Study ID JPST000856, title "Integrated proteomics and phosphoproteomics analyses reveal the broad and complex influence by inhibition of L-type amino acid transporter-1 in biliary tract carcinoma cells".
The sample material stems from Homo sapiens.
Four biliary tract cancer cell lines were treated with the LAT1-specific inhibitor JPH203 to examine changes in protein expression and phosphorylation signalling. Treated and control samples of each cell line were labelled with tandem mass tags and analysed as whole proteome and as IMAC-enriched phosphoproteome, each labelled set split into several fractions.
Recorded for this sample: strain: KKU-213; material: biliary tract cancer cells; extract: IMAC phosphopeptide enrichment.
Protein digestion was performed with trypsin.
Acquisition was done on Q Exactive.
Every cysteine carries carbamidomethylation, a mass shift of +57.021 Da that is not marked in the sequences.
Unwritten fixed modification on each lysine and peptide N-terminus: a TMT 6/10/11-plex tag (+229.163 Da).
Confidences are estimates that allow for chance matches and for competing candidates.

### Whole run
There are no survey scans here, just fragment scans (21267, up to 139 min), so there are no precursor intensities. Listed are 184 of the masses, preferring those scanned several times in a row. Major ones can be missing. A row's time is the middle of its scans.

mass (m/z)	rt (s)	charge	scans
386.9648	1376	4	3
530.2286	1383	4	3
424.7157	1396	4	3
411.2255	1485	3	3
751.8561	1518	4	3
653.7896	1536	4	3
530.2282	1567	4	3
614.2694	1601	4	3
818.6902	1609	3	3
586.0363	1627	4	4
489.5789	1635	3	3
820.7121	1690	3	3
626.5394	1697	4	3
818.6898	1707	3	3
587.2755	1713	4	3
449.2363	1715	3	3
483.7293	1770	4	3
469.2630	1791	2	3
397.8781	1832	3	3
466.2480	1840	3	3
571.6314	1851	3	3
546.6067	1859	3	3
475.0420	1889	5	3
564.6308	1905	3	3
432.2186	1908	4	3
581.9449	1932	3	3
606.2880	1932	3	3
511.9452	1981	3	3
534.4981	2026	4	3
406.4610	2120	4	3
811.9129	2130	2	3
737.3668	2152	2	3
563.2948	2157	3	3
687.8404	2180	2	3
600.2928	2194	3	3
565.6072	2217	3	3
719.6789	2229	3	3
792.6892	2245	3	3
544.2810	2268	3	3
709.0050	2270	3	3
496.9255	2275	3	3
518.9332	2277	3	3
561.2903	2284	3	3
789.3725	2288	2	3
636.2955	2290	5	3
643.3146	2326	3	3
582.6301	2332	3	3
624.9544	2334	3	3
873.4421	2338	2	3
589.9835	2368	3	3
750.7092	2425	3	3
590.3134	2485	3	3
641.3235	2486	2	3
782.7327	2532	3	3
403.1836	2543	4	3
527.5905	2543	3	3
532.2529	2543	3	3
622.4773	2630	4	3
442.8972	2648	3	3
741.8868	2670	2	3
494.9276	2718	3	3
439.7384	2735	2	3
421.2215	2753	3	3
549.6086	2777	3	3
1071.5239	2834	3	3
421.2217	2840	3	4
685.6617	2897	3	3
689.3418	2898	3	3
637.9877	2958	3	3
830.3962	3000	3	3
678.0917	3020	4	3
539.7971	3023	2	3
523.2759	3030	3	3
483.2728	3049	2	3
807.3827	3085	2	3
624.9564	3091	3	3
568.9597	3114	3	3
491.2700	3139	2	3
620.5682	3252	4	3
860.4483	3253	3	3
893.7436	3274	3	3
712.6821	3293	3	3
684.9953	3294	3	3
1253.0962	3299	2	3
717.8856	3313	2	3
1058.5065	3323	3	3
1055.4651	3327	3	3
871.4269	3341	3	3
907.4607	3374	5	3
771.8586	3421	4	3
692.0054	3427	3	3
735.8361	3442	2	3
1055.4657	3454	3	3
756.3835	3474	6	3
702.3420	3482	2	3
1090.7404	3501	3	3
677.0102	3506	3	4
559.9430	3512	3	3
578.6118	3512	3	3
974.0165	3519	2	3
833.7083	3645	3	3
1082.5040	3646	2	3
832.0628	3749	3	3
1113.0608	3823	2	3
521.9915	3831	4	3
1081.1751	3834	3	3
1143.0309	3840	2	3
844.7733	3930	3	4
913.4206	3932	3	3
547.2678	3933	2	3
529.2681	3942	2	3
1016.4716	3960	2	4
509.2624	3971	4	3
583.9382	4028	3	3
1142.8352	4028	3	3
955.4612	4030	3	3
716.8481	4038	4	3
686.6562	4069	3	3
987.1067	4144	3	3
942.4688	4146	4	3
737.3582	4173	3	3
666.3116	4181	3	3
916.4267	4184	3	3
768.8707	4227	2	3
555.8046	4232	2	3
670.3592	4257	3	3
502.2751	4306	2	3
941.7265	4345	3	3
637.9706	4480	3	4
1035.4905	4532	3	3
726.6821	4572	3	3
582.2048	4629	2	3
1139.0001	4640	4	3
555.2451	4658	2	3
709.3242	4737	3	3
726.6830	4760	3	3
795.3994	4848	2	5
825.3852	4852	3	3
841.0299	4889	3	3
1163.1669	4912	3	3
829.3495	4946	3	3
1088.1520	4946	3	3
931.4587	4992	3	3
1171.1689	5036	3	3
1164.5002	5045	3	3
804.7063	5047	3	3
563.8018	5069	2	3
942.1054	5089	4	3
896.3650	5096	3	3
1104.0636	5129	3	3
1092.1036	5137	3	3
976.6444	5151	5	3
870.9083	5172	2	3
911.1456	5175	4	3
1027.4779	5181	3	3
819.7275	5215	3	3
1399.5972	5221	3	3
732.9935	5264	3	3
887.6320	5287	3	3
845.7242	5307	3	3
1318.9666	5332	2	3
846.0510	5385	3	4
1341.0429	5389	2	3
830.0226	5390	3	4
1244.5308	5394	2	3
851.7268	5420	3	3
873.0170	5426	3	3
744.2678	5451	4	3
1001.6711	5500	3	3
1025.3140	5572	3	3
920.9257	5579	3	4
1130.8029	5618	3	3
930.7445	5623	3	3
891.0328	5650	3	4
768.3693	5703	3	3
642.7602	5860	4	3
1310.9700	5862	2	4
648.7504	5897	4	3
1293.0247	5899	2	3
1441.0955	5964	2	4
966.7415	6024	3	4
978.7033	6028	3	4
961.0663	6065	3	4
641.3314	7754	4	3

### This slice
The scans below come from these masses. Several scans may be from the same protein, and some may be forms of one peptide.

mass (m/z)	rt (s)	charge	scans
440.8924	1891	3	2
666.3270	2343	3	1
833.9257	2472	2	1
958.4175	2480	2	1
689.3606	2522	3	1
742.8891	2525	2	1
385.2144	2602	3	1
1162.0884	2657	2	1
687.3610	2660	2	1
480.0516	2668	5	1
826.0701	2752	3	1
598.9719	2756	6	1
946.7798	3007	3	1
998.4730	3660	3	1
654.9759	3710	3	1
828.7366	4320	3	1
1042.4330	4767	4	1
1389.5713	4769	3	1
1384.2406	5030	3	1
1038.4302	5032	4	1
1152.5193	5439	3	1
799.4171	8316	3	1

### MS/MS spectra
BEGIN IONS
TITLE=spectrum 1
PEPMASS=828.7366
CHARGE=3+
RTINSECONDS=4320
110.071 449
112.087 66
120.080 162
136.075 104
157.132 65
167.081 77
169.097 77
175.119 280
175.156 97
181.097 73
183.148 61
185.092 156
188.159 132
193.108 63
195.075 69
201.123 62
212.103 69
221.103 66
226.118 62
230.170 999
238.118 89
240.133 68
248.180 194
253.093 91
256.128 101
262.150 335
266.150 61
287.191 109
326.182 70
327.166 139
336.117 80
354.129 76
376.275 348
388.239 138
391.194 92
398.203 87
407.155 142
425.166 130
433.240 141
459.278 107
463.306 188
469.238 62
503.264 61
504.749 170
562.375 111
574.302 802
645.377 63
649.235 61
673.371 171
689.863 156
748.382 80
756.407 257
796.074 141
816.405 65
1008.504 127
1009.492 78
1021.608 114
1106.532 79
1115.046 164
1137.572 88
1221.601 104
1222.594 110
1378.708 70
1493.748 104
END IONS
Explained peaks: y1 +R (175.119), y2 +S (262.150), y3 +E (391.194), y7 (1137.572), y9 +LQ (1378.708), y9(2+) (689.863), y10 +D (1493.748), b1 +G (287.191), b2 +T (388.239), b3 +A (459.278), b4 +D (574.302), b5 +V (673.371), b6-98 (756.407), b8-98(2+) (504.749), a5 (645.377), prec-98(3+) (796.074), Imm-H (110.071), Imm-R-17 (112.087), tag ion (230.170)
Peptide: GTADVT(ph)HDLQEMKEESR
Confidence in the match: 99%
Source protein: Solute carrier family 2, facilitated glucose transporter member 1 (SLC2A1, P11166)

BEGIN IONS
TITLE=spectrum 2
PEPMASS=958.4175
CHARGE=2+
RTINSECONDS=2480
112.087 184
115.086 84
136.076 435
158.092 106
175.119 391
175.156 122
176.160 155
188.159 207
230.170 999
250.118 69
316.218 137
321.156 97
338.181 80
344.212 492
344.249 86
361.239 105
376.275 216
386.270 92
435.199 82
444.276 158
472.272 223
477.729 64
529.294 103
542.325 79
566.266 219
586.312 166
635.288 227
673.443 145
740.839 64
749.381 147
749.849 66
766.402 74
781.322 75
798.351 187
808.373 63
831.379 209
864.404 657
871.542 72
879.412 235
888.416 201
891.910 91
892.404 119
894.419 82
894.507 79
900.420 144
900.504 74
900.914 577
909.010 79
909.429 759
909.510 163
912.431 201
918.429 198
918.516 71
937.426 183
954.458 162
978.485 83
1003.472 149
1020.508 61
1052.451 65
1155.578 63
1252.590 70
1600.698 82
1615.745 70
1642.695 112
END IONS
Explained peaks: y1 +R (175.119), y2 +Y (338.181), y5 +GGN (566.266), b1 +N (344.212), b2 +Q (472.272), b3 +G (529.294), b4 +G (586.312), b5 +Y (749.381), b6 +D (864.404), b7 +R (1020.508), y1-17 (158.092), y2-17 (321.156), y3-17 (435.199), y6-98 (635.288), y7-98 (798.351), y8-98 (954.458), y8-98(2+) (477.729), b7-17 (1003.472), b9-98 (1252.590), b12-98(2+) (740.839), b12-17(2+) (781.322), a1 (316.218), a2 (444.276), prec-98(2+) (909.429), Imm-R-17 (112.087), Imm-Y (136.076), tag ion (230.170)
Peptide: NQGGYDRYS(ph)GGNYR
Confidence in the match: 99%
Source protein: RNA-binding protein 3 (RBM3, P98179)

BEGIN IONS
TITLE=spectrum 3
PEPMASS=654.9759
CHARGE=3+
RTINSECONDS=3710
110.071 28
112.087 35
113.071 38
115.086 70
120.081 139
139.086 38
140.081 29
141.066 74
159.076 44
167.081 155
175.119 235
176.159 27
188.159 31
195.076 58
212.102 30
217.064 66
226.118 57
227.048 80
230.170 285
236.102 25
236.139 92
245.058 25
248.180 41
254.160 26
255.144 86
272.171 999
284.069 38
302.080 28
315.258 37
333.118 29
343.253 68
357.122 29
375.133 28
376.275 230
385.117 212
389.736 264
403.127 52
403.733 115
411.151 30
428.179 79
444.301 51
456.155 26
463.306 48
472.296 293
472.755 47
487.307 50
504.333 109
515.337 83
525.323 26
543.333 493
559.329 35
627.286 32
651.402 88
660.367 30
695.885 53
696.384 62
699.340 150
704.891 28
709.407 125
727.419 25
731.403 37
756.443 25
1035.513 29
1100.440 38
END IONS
Explained peaks: y1 +R (175.119), y2 +P (272.171), y6 (699.340), b1 +L (343.253), b2 +E (472.296), b3 +A (543.333), y2-18 (254.160), y2-17 (255.144), b3-18 (525.323), b5-98 (709.407), a1 (315.258), a2 (444.301), a3 (515.337), internal PQ (226.118), internal PQSD (428.179), Imm-R-17 (112.087), tag ion (230.170)
Peptide: LEAPS(ph)PCSLPQSDPR
Confidence in the match: 60%
Not ruled out: LEAPSPCS(ph)LPQSDPR (40%)
The doubt is over which residue is modified.
Source protein: Transcription factor SOX-15 (SOX15, O60248)

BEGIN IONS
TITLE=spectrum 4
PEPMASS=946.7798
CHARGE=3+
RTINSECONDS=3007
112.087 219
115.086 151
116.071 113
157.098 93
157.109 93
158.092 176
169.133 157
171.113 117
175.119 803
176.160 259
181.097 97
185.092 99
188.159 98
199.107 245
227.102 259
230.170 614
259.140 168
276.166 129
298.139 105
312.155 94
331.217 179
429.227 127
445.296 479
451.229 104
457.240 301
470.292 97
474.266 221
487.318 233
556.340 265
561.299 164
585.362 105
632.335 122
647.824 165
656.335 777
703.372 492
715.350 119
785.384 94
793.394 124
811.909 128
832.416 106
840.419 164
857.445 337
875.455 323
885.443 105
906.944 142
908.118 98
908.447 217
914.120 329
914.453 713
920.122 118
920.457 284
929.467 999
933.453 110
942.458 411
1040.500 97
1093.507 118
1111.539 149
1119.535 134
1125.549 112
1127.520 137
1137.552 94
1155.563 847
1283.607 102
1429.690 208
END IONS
Explained peaks: y1 +R (175.119), y2 +T (276.166), y4 +PT (474.266), y5 +S (561.299), y6 +A (632.335), y7 +A (703.372), y8 +E (832.416), y9 +P (929.467), y11 +PE (1155.563), y12(2+) +R (656.335), y15(2+) +PVD (811.909), y18(2+) +SSS (942.458), b1 +T (331.217), b2 +R (487.318), y1-18 (157.109), y1-17 (158.092), y2-17 (259.140), y4-17 (457.240), y10-18 (1040.500), y11-18 (1137.552), y12-17(2+) (647.824), y18-18(2+) (933.453), y21-98(2+) (1127.520), b2-17 (470.292), b3-98 (556.340), b5-98 (857.445), b5-98(2+) (429.227), b11-98 (1429.690), b11-98(2+) (715.350), b12-98(2+) (793.394), prec-98(3+) (914.120), internal SP-28 (157.098), internal PT-28 (171.113), internal PT-18 (181.097), internal SP (185.092), internal PT (199.107), internal PE (227.102), internal PEA (298.139), internal PVD (312.155), Imm-R-17 (112.087), tag ion (230.170), prec-98(3+) M+1 (914.453)
Peptide: TRS(ph)WDSSSPVDRPEPEAASPTTR
Confidence in the match: 75%
Not ruled out: TRSWDSSS(ph)PVDRPEPEAASPTTR (10%); TRSWDS(ph)SSPVDRPEPEAASPTTR (10%)
The doubt is over which residue is modified.
Source protein: Zinc finger C3HC-type protein 1 (ZC3HC1, Q86WB0)

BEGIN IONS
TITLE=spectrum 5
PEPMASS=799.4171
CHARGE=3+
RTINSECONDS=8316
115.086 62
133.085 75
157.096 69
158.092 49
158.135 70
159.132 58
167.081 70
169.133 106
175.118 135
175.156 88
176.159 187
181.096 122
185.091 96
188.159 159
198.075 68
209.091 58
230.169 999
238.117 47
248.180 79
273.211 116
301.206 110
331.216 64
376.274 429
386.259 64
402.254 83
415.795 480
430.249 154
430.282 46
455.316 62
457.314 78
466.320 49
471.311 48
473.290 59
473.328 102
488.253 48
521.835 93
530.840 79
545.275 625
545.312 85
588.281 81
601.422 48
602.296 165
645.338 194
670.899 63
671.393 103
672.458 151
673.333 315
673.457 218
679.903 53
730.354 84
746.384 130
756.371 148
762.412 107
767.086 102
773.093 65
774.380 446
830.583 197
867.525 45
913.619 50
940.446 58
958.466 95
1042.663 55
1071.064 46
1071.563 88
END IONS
Explained peaks: y1 +K (376.274), y3 +PK (830.583), y3(2+) (415.795), b1 +A (301.206), b2 +E (430.249), b3 +D (545.275), b4 +G (602.296), b5 +A (673.333), b6 +T (774.380), b8 +PS (958.466), y4-98 (913.619), y4-98(2+) (457.314), y5-98 (1042.663), y5-98(2+) (521.835), y8-98(2+) (670.899), b6-18 (756.371), b8-18 (940.446), a1 (273.211), a2 (402.254), a5 (645.338), a6 (746.384), internal PS-28 (157.096), internal PS-18 (167.081), internal PS (185.091), internal PK (455.316), tag ion (230.169)
Peptide: AEDGATPSPSNET(ph)PKK
Confidence in the match: 95%
Source protein: Myristoylated alanine-rich C-kinase substrate (MARCKS, P29966)

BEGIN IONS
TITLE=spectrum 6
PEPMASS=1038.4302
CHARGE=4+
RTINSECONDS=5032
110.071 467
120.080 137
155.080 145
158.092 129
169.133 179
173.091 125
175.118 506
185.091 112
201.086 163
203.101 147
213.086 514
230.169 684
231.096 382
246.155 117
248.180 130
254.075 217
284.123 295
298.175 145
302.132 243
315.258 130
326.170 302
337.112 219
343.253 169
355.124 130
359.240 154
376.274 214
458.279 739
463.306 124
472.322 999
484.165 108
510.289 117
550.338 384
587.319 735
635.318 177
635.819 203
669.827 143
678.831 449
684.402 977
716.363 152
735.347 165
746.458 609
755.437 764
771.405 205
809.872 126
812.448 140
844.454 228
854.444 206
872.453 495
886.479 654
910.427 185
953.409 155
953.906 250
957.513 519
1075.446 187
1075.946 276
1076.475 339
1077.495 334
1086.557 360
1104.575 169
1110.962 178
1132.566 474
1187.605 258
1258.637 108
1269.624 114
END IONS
Explained peaks: y1 +R (175.118), y2 +A (246.155), y3 +L (359.240), y4 +I (472.322), y6 +PD (684.402), y7 +A (755.437), y8 +M (886.479), y9 +A (957.513), y10 +E (1086.557), y11 +T (1187.605), y12 +A (1258.637), b1 +I (343.253), b2 +D (458.279), b3 +E (587.319), b5 +PS (771.405), b6 +T (872.453), b8 +PY (1132.566), b9 +H (1269.624), b9(2+) (635.318), b10(2+) +S (678.831), b12(2+) +MM (809.872), b15(2+) +GDD (953.409), b17(2+) +ED (1075.446), b18(2+) +A (1110.962), y1-17 (158.092), b6-18 (854.444), b10-18(2+) (669.827), b11-18(2+) (735.347), a1 (315.258), a6 (844.454), a8 (1104.575), internal AT-18 (155.080), internal AT (173.091), internal PS (185.091), internal EA (201.086), internal TE-28 (203.101), internal PD (213.086), internal TE (231.096), internal APD (284.123), internal EAT (302.132), internal PDI (326.170), internal PDILA (510.289), Imm-H (110.071), tag ion (230.169), b9(2+) M+1 (635.819), b15(2+) M+1 (953.906), b17(2+) M+1 (1075.946)
Peptide: IDEPSTPYHSMMGDDEDACSDT(ph)EATEAMAPDILAR
Confidence in the match: 50%
Not ruled out: IDEPSTPYHSMMGDDEDACS(ph)DTEATEAMAPDILAR (45%)
The doubt is over which residue is modified.
Source protein: Protein phosphatase inhibitor 2 (PPP1R2, P41236)

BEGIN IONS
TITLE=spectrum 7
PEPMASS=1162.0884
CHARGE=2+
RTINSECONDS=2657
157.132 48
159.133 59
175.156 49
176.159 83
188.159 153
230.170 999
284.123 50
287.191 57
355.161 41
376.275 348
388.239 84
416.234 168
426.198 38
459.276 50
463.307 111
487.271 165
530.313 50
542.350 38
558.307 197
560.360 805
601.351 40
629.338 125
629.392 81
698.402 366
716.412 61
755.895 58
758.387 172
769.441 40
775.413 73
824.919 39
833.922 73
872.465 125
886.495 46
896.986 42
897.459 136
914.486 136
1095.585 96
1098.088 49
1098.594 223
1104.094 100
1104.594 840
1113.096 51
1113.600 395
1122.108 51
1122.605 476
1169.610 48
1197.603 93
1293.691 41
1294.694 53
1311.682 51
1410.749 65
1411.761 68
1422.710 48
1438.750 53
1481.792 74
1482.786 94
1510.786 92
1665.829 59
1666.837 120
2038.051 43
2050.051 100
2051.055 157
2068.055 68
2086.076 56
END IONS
Explained peaks: y1 +K (376.275), y2 +S (463.307), y3 +P (560.360), b1 +G (287.191), b2 +E (416.234), b3 +A (487.271), b4 +A (558.307), b5 +A (629.338), b6 +E (758.387), b7 +R (914.486), b10 +PGE (1197.603), b13 +AAV (1438.750), y3-18 (542.350), y5-98 (716.412), b7-17 (897.459), b16-98 (1665.829), a2 (388.239), a3 (459.276), a4 (530.313), a5 (601.351), a7 (886.495), a10 (1169.610), a13 (1410.749), prec-98(2+) (1113.096), internal PGE (284.123), internal PGEA (355.161), internal PGEAA (426.198), tag ion (230.170), a13 M+1 (1411.761)
Peptide: GEAAAERPGEAAVASS(ph)PSK
Confidence in the match: 90%
Not ruled out: GEAAAERPGEAAVAS(ph)SPSK (5%)
The doubt is over which residue is modified.
Source protein: Myristoylated alanine-rich C-kinase substrate (MARCKS, P29966)

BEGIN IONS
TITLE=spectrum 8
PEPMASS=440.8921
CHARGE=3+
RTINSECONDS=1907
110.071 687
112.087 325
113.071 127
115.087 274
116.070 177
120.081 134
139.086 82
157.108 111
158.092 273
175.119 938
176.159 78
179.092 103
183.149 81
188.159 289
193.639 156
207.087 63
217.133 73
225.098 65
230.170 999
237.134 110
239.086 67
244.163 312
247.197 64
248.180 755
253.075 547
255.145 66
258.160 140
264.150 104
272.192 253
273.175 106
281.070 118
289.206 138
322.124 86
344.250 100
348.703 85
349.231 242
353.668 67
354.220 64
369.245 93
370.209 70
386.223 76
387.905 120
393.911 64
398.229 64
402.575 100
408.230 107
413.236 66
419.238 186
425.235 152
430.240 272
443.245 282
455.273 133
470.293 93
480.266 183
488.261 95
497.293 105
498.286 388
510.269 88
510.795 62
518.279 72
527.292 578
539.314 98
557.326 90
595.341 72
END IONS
Explained peaks: y1 +R (175.119), y4 +PSA (430.240), y5 +P (527.292), y5(2+) (264.150), y8(2+) +GPR (419.238), y1-18 (157.108), y1-17 (158.092), y5-17 (510.269), y5-18(2+) (255.145), b2-98 (386.223), b3-98 (443.245), b5-98(2+) (348.703), a1 (289.206), prec-98(3+) (408.230), Imm-R-17 (112.087), tag ion (230.170)
Peptide: SS(ph)GPRPPSAR
Confidence in the match: 55%
Not ruled out: S(ph)SGPRPPSAR (45%)
The doubt is over which residue is modified.
Source protein: UBX domain-containing protein 2B (UBXN2B, Q14CS0)

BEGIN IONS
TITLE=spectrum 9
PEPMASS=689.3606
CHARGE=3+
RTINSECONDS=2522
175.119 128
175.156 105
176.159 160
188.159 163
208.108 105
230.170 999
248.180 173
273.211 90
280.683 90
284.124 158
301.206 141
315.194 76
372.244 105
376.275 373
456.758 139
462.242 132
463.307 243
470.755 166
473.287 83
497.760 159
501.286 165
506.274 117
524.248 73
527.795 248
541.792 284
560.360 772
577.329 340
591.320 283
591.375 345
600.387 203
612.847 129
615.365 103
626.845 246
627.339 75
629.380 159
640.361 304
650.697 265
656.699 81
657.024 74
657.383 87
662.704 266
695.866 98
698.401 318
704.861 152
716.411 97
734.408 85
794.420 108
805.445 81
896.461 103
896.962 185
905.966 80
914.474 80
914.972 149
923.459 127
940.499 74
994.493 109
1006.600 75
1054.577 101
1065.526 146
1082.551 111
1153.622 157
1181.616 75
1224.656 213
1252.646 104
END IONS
Relative to scan 7, the neutral mass is about 257.10 Da lighter. Recurring here: scan 7's y1, y2 and y3. Moved by the same mass: that scan's b4 to 301.206 (b1 here), b5 to 372.244 (b2 here), b6 to 501.286 (b3 here), b7 to 657.383 (b4 here), b10 to 940.499 (b7 here).
Explained peaks: y1 +K (376.275), y2 +S (463.307), y3 +P (560.360), y3(2+) (280.683), b1 +A (301.206), b2 +A (372.244), b3 +E (501.286), b4 +R (657.383), b7 +PGE (940.499), b7(2+) (470.755), b8(2+) +A (506.274), b9(2+) +A (541.792), b11(2+) +VA (626.845), y4-98 (629.380), y4-98(2+) (315.194), y5-98 (716.411), y13-98(2+) (734.408), b4-17 (640.361), b7-17(2+) (462.242), b8-17(2+) (497.760), a1 (273.211), a3 (473.287), prec-98(3+) (656.699), internal PGE (284.124), tag ion (230.170)
Peptide: AAERPGEAAVASS(ph)PSK
Confidence in the match: 98%
Source protein: Myristoylated alanine-rich C-kinase substrate (MARCKS, P29966)

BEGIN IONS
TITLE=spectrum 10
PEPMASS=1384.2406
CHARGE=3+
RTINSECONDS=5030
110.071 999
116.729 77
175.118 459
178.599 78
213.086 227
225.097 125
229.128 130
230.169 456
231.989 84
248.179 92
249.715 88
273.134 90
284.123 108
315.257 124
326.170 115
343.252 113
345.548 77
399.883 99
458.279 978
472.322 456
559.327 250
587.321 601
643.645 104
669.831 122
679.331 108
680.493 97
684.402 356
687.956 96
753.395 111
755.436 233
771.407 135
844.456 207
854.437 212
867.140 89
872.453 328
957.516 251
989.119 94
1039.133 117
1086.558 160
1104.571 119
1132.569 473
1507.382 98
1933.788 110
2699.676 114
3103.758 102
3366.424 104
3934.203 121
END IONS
Explained peaks: y1 +R (175.118), y4 +ILA (472.322), y6 +PD (684.402), y7 +A (755.436), y9 +AM (957.516), y10 +E (1086.558), b1 +I (343.252), b2 +D (458.279), b3 +E (587.321), b5 +PS (771.407), b6 +T (872.453), b8 +PY (1132.569), y2-17 (229.128), b5-18 (753.395), b6-18 (854.437), b10-98(2+) (669.831), a1 (315.257), a3 (559.327), a6 (844.456), a8 (1104.571), internal PD (213.086), internal APD (284.123), internal PDI (326.170), Imm-H (110.071), tag ion (230.169)
Peptide: IDEPSTPYHS(ph)MMGDDEDACSDTEATEAMAPDILAR
Confidence in the match: 80%
Not ruled out: anything else (20%)
Source protein: Protein phosphatase inhibitor 2 (PPP1R2, P41236), if the peptide is right

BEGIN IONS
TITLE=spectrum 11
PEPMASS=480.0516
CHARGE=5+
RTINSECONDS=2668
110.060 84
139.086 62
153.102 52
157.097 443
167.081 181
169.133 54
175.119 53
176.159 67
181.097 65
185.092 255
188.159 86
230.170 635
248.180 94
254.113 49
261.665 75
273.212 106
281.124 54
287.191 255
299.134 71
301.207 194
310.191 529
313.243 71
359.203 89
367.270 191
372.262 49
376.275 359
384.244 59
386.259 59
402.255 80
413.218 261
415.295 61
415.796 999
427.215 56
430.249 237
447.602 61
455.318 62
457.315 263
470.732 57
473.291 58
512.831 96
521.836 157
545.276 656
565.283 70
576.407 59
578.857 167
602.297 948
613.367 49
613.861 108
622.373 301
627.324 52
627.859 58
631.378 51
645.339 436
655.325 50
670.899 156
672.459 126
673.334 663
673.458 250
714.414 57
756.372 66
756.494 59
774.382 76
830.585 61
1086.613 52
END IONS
Same neutral mass as scan 5, in a different charge state, but 94 min earlier. Shared peaks include that scan's b2, b3, b4, b5, b6, y1, y3 and y3(2+).
Explained peaks: y1 +K (376.275), y2(2+) +K (367.270), y3 +P (830.585), y3(2+) (415.796), b1 +A (301.207), b2 +E (430.249), b3 +D (545.276), b4 +G (602.297), b5 +A (673.334), b6 +T (774.382), y4-98(2+) (457.315), y5-98(2+) (521.836), y6-98(2+) (578.857), y7-98(2+) (622.373), y8-98(2+) (670.899), y9-98(2+) (714.414), b5-18 (655.325), b6-18 (756.372), a1 (273.212), a2 (402.255), a5 (645.339), internal PS-28 (157.097), internal PS-18 (167.081), internal PS (185.092), internal PSN-18 (281.124), internal PSN (299.134), internal PK (455.318), tag ion (230.170)
Peptide: AEDGATPSPSNET(ph)PKK
Confidence in the match: 99%
Source protein: Myristoylated alanine-rich C-kinase substrate (MARCKS, P29966)

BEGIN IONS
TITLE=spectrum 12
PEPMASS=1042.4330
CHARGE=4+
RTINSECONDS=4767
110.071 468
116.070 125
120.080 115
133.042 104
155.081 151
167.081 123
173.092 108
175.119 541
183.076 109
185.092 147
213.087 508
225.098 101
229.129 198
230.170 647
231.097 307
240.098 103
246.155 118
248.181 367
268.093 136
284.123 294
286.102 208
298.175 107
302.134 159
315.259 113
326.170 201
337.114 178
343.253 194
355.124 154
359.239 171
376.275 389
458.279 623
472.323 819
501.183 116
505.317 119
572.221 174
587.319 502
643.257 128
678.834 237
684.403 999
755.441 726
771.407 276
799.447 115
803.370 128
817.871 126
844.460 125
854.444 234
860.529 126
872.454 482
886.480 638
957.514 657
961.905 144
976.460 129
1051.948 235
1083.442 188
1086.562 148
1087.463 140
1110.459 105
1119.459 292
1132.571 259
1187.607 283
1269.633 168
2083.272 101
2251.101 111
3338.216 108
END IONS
Explained peaks: y1 +R (175.119), y2 +A (246.155), y3 +L (359.239), y4 +I (472.323), y6 +PD (684.403), y7 +A (755.441), y8 +M (886.480), y9 +A (957.514), y10 +E (1086.562), y11 +T (1187.607), b1 +I (343.253), b2 +D (458.279), b3 +E (587.319), b5 +PS (771.407), b6 +T (872.454), b8 +PY (1132.571), b9 +H (1269.633), b10(2+) +S (678.834), b12(2+) +MM(ox) (817.871), b17(2+) (1083.442), y2-17 (229.129), b6-18 (854.444), a1 (315.259), a6 (844.460), internal AT-18 (155.081), internal PS-18 (167.081), internal AT (173.092), internal PS (185.092), internal PD (213.087), internal HS (225.098), internal TE (231.097), internal APD (284.123), internal TEA (302.134), internal PDI (326.170), Imm-H (110.071), Imm-C(cam) (133.042), tag ion (230.170)
Peptide: IDEPSTPYHSMM(ox)GDDEDACS(ph)DTEATEAMAPDILAR
Confidence in the match: 35%
Not ruled out: IDEPSTPYHSM(ox)MGDDEDACS(ph)DTEATEAMAPDILAR (35%); IDEPSTPYHSM(ox)MGDDEDACSDT(ph)EATEAMAPDILAR (25%)
The doubt is over which residue is modified.
Source protein: Protein phosphatase inhibitor 2 (PPP1R2, P41236)

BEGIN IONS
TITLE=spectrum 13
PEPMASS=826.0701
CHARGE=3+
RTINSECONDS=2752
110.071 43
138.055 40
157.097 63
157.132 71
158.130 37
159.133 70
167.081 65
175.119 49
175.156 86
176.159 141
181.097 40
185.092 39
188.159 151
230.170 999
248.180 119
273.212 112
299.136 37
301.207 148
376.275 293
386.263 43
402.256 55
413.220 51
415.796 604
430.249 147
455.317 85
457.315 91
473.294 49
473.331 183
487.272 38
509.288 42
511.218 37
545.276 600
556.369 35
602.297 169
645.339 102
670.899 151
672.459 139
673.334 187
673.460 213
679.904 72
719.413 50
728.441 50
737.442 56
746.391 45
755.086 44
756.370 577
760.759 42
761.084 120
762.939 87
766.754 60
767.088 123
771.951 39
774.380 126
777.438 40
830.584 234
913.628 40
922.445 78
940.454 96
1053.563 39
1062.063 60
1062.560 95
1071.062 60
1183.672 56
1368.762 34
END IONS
Compared with scan 5, this peptide measures about 79.96 Da heavier. Recurring here: that scan's b2, b3, b4, b5, b6, y1, y3 and y3(2+).
Explained peaks: y1 +K (376.275), y3 +PK (830.584), y3(2+) (415.796), b1 +A (301.207), b2 +E (430.249), b3 +D (545.276), b4 +G (602.297), b5 +A (673.334), b6 +T (774.380), y4-98 (913.628), y4-98(2+) (457.315), y8-98(2+) (670.899), b6-18 (756.370), b8-98 (940.454), a1 (273.212), a2 (402.256), a5 (645.339), a6 (746.391), internal PS-28 (157.097), internal PS-18 (167.081), internal PS (185.092), internal PSN (299.136), internal PK (455.317), tag ion (230.170)
Peptide: AEDGATPS(ph)PSNET(ph)PKK
Confidence in the match: 60%
Not ruled out: AEDGAT(ph)PSPSNET(ph)PKK (35%)
The doubt is over which residue is modified.
Source protein: Myristoylated alanine-rich C-kinase substrate (MARCKS, P29966)

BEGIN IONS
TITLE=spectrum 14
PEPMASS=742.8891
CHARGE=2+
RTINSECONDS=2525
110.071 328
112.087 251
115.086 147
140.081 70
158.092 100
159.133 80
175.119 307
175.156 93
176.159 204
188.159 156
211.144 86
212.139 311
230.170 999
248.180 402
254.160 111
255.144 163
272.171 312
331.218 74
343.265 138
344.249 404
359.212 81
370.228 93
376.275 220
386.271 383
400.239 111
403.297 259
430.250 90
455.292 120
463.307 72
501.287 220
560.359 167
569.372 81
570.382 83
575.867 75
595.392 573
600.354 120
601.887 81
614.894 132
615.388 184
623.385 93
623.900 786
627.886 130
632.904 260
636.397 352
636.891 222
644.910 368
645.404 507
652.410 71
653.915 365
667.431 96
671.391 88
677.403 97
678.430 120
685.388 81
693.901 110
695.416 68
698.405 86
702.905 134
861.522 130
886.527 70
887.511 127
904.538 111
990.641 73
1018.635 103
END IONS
Against scan 9, this peptide measures about 581.30 Da lighter. Recurring here: that scan's y1, y2 and y3. Moved by the same mass: scan 9's b7 to 359.212 (b1 here).
Explained peaks: y1 +K (376.275), y2 +S (463.307), y3 +P (560.359), b1 +E (359.212), b2 +A (430.250), b3 +A (501.287), b4 +V (600.354), b5 +A (671.391), a1 (331.218), prec-98(2+) (693.901), tag ion (230.170)
Peptide: EAAVASS(ph)PSK
Confidence in the match: 55%
Not ruled out: EAAVAS(ph)SPSK (35%)
The doubt is over which residue is modified.
Source protein: Myristoylated alanine-rich C-kinase substrate (MARCKS, P29966)

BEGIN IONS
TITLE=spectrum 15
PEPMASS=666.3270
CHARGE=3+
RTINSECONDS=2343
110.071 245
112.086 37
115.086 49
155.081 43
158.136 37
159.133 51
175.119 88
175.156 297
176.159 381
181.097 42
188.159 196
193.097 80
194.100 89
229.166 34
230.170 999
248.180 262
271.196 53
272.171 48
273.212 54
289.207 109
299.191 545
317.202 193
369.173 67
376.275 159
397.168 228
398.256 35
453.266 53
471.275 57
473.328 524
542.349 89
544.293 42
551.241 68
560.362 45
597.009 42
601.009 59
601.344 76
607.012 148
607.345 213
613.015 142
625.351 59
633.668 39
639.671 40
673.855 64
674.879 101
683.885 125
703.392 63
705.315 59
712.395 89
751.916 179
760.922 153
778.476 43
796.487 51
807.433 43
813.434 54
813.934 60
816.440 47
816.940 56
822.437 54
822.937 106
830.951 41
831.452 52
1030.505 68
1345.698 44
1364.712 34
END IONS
Explained peaks: y1 +K (376.275), y2 +P (473.328), y3 +S (560.362), b1 +S(ph) (397.168), b3 +PG (551.241), b5 +PG (705.315), y3-18 (542.349), y3-17(2+) (272.171), y5-17 (796.487), y5-18(2+) (398.256), y11-98(2+) (674.879), y12-98(2+) (703.392), y13-98(2+) (751.916), b3-98 (453.266), b5-98 (607.345), a1 (369.173), prec-98(3+) (633.668), Imm-R-17 (112.086), tag ion (230.170)
Peptide: S(ph)PGPGPSQS(ph)PRSPK
Confidence in the match: 55%
Not ruled out: S(ph)PGPGPS(ph)QSPRSPK (35%); S(ph)PGPGPSQSPRS(ph)PK (10%)
The doubt is over which residue is modified.
Source protein: Calmodulin-regulated spectrin-associated protein 3 (CAMSAP3, Q9P1Y5)

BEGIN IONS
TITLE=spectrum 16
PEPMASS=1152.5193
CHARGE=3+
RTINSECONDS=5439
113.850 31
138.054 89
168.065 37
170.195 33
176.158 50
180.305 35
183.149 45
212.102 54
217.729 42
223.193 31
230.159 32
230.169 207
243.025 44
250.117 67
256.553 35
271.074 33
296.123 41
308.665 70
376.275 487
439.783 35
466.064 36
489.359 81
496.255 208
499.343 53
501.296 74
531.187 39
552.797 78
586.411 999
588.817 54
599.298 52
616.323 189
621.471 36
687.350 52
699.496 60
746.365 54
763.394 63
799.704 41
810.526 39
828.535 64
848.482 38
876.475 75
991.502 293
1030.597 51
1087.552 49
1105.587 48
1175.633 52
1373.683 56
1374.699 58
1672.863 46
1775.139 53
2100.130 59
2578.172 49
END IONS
Explained peaks: y1 +K (376.275), y2 +L (489.359), y3 +P (586.411), y4 +I (699.496), y5 +E (828.535), y7 +SD (1030.597), b2 +RD (501.296), b3 +D (616.323), b3(2+) (308.665), b4 +F (763.394), b5 +L (876.475), b6 +D (991.502), b6(2+) (496.255), b7(2+) +L (552.797), b8 +A (1175.633), y5-18 (810.526), b3-17 (599.298), b4-17 (746.365), b7-17 (1087.552), b10-98 (1373.683), b10-98(2+) (687.350), a5 (848.482), internal PN (212.102), tag ion (230.169)
Peptide: RDDFLDLAES(ph)PNAS(ph)DTECSDEIPLK
Confidence in the match: 50%
Not ruled out: RDDFLDLAES(ph)PNASDT(ph)ECSDEIPLK (45%)
The doubt is over which residue is modified.
Source protein: GRAM domain-containing protein 4 (GRAMD4, Q6IC98)

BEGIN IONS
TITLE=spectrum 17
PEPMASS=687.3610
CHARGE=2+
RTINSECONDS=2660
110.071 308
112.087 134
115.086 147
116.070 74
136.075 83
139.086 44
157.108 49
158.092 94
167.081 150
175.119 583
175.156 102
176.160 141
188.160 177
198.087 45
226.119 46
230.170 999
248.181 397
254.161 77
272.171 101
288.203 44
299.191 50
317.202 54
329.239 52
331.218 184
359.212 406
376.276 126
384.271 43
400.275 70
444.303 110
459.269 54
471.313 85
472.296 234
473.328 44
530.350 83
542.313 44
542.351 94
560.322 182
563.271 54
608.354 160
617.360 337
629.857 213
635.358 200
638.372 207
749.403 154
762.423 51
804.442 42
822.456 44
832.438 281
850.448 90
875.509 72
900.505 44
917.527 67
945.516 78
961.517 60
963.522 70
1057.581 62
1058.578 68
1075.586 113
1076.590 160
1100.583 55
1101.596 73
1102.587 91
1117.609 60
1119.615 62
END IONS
Explained peaks: y1 +R (175.119), y2 +R (331.218), y3 +I (444.303), b1 +E (359.212), b2 +I (472.296), b3 +Y (635.358), b4 +N (749.403), y1-18 (157.108), y1-17 (158.092), y6-98 (804.442), y7-98 (917.527), y7-98(2+) (459.269), b5-98 (832.438), b6-98 (945.516), prec-98(2+) (638.372), Imm-R-17 (112.087), Imm-Y (136.075), tag ion (230.170)
Peptide: EIYNT(ph)IRR
Confidence in the match: 99%
Source protein: Ras GTPase-activating protein 1 (RASA1, P20936)

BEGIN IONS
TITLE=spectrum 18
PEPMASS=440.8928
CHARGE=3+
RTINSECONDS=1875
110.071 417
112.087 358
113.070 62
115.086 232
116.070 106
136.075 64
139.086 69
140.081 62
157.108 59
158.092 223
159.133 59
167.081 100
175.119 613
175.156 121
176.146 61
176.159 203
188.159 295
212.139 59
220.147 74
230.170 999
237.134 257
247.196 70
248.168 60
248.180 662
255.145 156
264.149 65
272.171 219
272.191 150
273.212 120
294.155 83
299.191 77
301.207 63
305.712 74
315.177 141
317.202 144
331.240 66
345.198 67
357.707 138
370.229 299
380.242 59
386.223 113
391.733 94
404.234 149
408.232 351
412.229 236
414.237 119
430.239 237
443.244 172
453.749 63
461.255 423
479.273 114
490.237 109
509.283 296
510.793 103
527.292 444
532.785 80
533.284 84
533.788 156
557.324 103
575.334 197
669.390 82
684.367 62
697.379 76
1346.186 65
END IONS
Explained peaks: y1 +R (175.119), b1 +S (317.202), b2 +S (404.234), b3 +G (461.255), b5(2+) +PR (357.707), y1-18 (157.108), y1-17 (158.092), y3-98 (315.177), y4-98 (412.229), y5-98 (509.283), y5-98(2+) (255.145), y9-98(2+) (453.749), b2-18 (386.223), b3-18 (443.244), b5-17 (697.379), prec-98(3+) (408.232), Imm-R-17 (112.087), tag ion (230.170)
Peptide: SSGPRPPS(ph)AR
Confidence in the match: 90%
Not ruled out: SS(ph)GPRPPSAR (5%)
The doubt is over which residue is modified.
Source protein: UBX domain-containing protein 2B (UBXN2B, Q14CS0)

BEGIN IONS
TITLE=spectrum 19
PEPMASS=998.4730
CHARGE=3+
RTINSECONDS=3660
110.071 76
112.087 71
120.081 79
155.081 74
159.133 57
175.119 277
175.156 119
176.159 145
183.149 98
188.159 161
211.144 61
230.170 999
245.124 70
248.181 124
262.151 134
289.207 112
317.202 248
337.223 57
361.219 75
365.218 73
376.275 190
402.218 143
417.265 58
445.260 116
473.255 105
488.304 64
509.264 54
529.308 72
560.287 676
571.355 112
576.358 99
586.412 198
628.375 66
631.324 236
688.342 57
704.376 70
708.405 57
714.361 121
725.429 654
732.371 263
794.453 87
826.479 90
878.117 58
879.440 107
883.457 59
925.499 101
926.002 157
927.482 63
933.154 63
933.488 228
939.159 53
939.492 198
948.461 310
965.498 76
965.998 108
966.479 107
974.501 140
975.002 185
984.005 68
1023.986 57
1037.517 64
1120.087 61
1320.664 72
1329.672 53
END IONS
Explained peaks: y1 +R (175.119), y2 +S (262.151), y3 +V (361.219), y5 +PI (571.355), y6 +G (628.375), y7 +P (725.429), b1 +S (317.202), b2 +Q (445.260), b3 +D (560.287), b4 +A (631.324), b5 +T (732.371), b6 +F (879.440), y2-17 (245.124), y7-17 (708.405), y8-98 (794.453), y9-98(2+) (576.358), y16-98(2+) (925.499), b5-18 (714.361), b7-98 (948.461), a1 (289.207), a2 (417.265), a5 (704.376), internal PG (155.081), internal PI-28 (183.149), internal PI (211.144), internal PGPI (365.218), Imm-R-17 (112.087), Imm-F (120.081), tag ion (230.170), y16-98(2+) M+1 (926.002)
Peptide: SQDATFS(ph)PGSEQAEKS(ph)PGPIVSR
Confidence in the match: 95%
Source protein: Zinc finger C3HC-type protein 1 (ZC3HC1, Q86WB0)

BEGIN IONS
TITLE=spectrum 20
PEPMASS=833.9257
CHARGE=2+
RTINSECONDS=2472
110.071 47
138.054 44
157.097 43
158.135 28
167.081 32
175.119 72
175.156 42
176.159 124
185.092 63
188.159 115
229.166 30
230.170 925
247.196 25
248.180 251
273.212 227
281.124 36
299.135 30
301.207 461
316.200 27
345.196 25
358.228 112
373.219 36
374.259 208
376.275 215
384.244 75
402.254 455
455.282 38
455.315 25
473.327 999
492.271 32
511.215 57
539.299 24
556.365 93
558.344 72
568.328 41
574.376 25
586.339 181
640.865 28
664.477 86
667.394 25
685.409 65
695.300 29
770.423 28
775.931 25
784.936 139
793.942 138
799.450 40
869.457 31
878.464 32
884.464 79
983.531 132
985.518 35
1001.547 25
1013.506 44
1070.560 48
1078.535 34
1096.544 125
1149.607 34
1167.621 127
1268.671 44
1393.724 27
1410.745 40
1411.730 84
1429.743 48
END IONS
Explained peaks: y1 +K (376.275), y2 +P (473.327), b1 +A (301.207), b2 +T (402.254), b4 +PS (586.339), b6 +PS (770.423), b7 +N (884.464), b8 +E (1013.506), y2-18 (455.315), y3-98 (556.365), y4-98 (685.409), y5-98 (799.450), y7-98 (983.531), y7-98(2+) (492.271), y8-98 (1070.560), y9-98 (1167.621), y10-98 (1268.671), b2-18 (384.244), b4-18 (568.328), b9-98 (1096.544), a1 (273.212), a2 (374.259), a4 (558.344), a8 (985.518), prec-98(2+) (784.936), internal PS-28 (157.097), internal PS-18 (167.081), internal PS (185.092), internal PSN-18 (281.124), internal PSN (299.135), tag ion (230.170)
Peptide: ATPSPSNET(ph)PK
Confidence in the match: 99%
Source protein: Myristoylated alanine-rich C-kinase substrate (MARCKS, P29966)

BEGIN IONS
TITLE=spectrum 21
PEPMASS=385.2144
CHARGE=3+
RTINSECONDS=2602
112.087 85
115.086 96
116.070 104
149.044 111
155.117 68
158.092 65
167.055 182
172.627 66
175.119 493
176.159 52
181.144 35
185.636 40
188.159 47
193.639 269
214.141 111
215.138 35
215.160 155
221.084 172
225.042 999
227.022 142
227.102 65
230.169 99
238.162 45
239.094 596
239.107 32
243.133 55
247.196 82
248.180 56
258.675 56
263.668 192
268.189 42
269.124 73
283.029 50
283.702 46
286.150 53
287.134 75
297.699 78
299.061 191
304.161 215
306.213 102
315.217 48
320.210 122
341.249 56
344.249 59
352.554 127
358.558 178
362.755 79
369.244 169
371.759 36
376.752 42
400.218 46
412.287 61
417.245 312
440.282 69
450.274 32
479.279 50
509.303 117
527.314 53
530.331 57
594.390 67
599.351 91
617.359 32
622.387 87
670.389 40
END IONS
Explained peaks: y1 +R (175.119), y2 +E (304.161), y3 +L (417.245), y4 +L (530.331), b1(2+) +R (193.639), y1-17 (158.092), y2-18 (286.150), y2-17 (287.134), y3-17 (400.218), y5-98 (599.351), y6-98 (670.389), b2-17 (440.282), b3-98(2+) (263.668), b4-98(2+) (320.210), b5-98(2+) (376.752), prec-98(3+) (352.554), Imm-R-17 (112.087), tag ion (230.169)
Peptide: RAS(ph)LLER
Confidence in the match: 98%
Source protein: Calmodulin-regulated spectrin-associated protein 3 (CAMSAP3, Q9P1Y5)

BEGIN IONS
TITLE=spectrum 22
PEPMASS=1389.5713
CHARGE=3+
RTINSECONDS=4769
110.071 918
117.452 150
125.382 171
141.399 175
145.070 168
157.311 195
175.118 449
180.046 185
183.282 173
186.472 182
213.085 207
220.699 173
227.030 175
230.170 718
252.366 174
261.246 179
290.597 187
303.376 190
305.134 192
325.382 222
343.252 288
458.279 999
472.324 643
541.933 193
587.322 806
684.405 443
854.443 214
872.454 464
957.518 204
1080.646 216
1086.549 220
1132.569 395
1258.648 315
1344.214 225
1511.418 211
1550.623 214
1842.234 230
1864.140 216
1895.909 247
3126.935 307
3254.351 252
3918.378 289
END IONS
Explained peaks: y1 +R (175.118), y4 +ILA (472.324), y6 +PD (684.405), y9 +AMA (957.518), y10 +E (1086.549), y12 +AT (1258.648), b1 +I (343.252), b2 +D (458.279), b3 +E (587.322), b6 +PST (872.454), b8 +PY (1132.569), y28-98(2+) (1550.623), b6-18 (854.443), internal PD (213.085), Imm-H (110.071), tag ion (230.170)
Peptide: IDEPSTPYHS(ph)M(ox)MGDDEDACSDTEATEAMAPDILAR
Confidence in the match: 30%
Not ruled out: IDEPSTPYHS(ph)MM(ox)GDDEDACSDTEATEAMAPDILAR (25%); IDEPSTPYHSM(ox)MGDDEDACS(ph)DTEATEAMAPDILAR (20%); IDEPSTPYHSM(ox)MGDDEDACSDT(ph)EATEAMAPDILAR (15%)
The doubt is over which residue is modified.
Source protein: Protein phosphatase inhibitor 2 (PPP1R2, P41236)

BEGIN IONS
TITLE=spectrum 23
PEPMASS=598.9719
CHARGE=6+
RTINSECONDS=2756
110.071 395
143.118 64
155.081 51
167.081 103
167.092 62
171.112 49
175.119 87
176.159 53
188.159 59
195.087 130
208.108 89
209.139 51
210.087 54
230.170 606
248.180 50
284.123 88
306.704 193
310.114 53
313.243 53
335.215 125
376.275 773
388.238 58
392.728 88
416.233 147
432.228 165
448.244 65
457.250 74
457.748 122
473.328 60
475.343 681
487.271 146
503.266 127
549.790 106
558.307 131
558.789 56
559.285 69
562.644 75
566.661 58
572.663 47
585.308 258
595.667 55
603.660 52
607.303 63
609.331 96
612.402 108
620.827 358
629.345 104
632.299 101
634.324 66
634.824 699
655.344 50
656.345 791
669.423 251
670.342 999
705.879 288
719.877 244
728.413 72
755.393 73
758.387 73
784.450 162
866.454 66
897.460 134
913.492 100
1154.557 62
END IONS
Explained peaks: y1 +K (376.275), y2 +V (475.343), y3 +H (612.402), y3(2+) (306.704), y4 +G (669.423), y4(2+) (335.215), y5 +N(deam) (784.450), y5(2+) (392.728), y6 +E (913.492), y6(2+) (457.250), y8(2+) +GQ (549.790), b2 +GE (416.233), b3 +A (487.271), b4 +A (558.307), b5 +A (629.345), b6 +E (758.387), b7(2+) +R (457.748), b11(2+) (634.824), b12(2+) +A (670.342), b13(2+) +V (719.877), b14(2+) +A (755.393), y6-18(2+) (448.244), b7-17 (897.460), a2 (388.238), internal AV-28 (143.118), internal PG (155.081), internal GH-28 (167.092), internal AV (171.112), internal GH (195.087), internal PGE (284.123), internal N(deam)GH (310.114), Imm-H (110.071), tag ion (230.170)
Peptide: GEAAAERPGEAAVAS(ph)SPSKANGQEN(deam)GHVK via the M+1 peak
Confidence in the match: 90%
Source protein: Myristoylated alanine-rich C-kinase substrate (MARCKS, P29966)

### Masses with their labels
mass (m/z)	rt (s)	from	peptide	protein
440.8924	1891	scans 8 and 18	SSGPRPPS(ph)AR (site uncertain)	UBXN2B
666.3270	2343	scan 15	S(ph)PGPGPSQS(ph)PRSPK (site uncertain)	CAMSAP3
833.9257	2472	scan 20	ATPSPSNET(ph)PK	MARCKS
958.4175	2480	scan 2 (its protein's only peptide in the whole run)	NQGGYDRYS(ph)GGNYR	RBM3 (rests on one peptide)
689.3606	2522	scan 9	AAERPGEAAVASS(ph)PSK	MARCKS
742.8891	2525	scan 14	EAAVASS(ph)PSK (site uncertain)	MARCKS
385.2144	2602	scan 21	RAS(ph)LLER	CAMSAP3
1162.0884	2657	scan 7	GEAAAERPGEAAVASS(ph)PSK (site uncertain)	MARCKS
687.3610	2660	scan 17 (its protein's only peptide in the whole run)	EIYNT(ph)IRR	RASA1 (rests on one peptide)
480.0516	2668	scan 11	AEDGATPSPSNET(ph)PKK	MARCKS
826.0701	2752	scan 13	AEDGATPS(ph)PSNET(ph)PKK (site uncertain)	MARCKS
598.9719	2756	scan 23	GEAAAERPGEAAVAS(ph)SPSKANGQEN(deam)GHVK via the M+1 peak	MARCKS
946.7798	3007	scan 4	TRS(ph)WDSSSPVDRPEPEAASPTTR (site uncertain)	ZC3HC1
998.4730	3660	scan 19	SQDATFS(ph)PGSEQAEKS(ph)PGPIVSR	ZC3HC1
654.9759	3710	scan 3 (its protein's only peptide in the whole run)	LEAPS(ph)PCSLPQSDPR (site uncertain)	SOX15 (rests on one peptide)
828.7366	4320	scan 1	GTADVT(ph)HDLQEMKEESR	SLC2A1
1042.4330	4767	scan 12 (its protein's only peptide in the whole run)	IDEPSTPYHSMM(ox)GDDEDACS(ph)DTEATEAMAPDILAR (site uncertain)	PPP1R2 (rests on one peptide)
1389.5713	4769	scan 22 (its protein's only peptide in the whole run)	IDEPSTPYHS(ph)M(ox)MGDDEDACSDTEATEAMAPDILAR (site uncertain)	PPP1R2 (rests on one peptide)
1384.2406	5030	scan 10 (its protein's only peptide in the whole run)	IDEPSTPYHS(ph)MMGDDEDACSDTEATEAMAPDILAR (uncertain)	PPP1R2, if the peptide is right (rests on one peptide)
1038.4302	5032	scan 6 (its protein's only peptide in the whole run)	IDEPSTPYHSMMGDDEDACSDT(ph)EATEAMAPDILAR (site uncertain)	PPP1R2 (rests on one peptide)
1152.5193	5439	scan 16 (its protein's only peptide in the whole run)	RDDFLDLAES(ph)PNAS(ph)DTECSDEIPLK (site uncertain)	GRAMD4 (rests on one peptide)
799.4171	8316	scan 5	AEDGATPSPSNET(ph)PKK	MARCKS

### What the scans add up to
- Scans 4 and 19: 2 peptides of Zinc finger C3HC-type protein 1 (ZC3HC1, Q86WB0). These scans cover residues 329-374 of its 502 residues.
- Scans 5, 7, 9, 11, 13, 14, 20 and 23: 6 peptides of Myristoylated alanine-rich C-kinase substrate (MARCKS, P29966). These scans cover residues 12-40 and 138-153 of its 332 residues.
- Scans 15 and 21: 2 peptides of Calmodulin-regulated spectrin-associated protein 3 (CAMSAP3, Q9P1Y5). These scans cover residues 769-782 and 903-909 of its 1249 residues.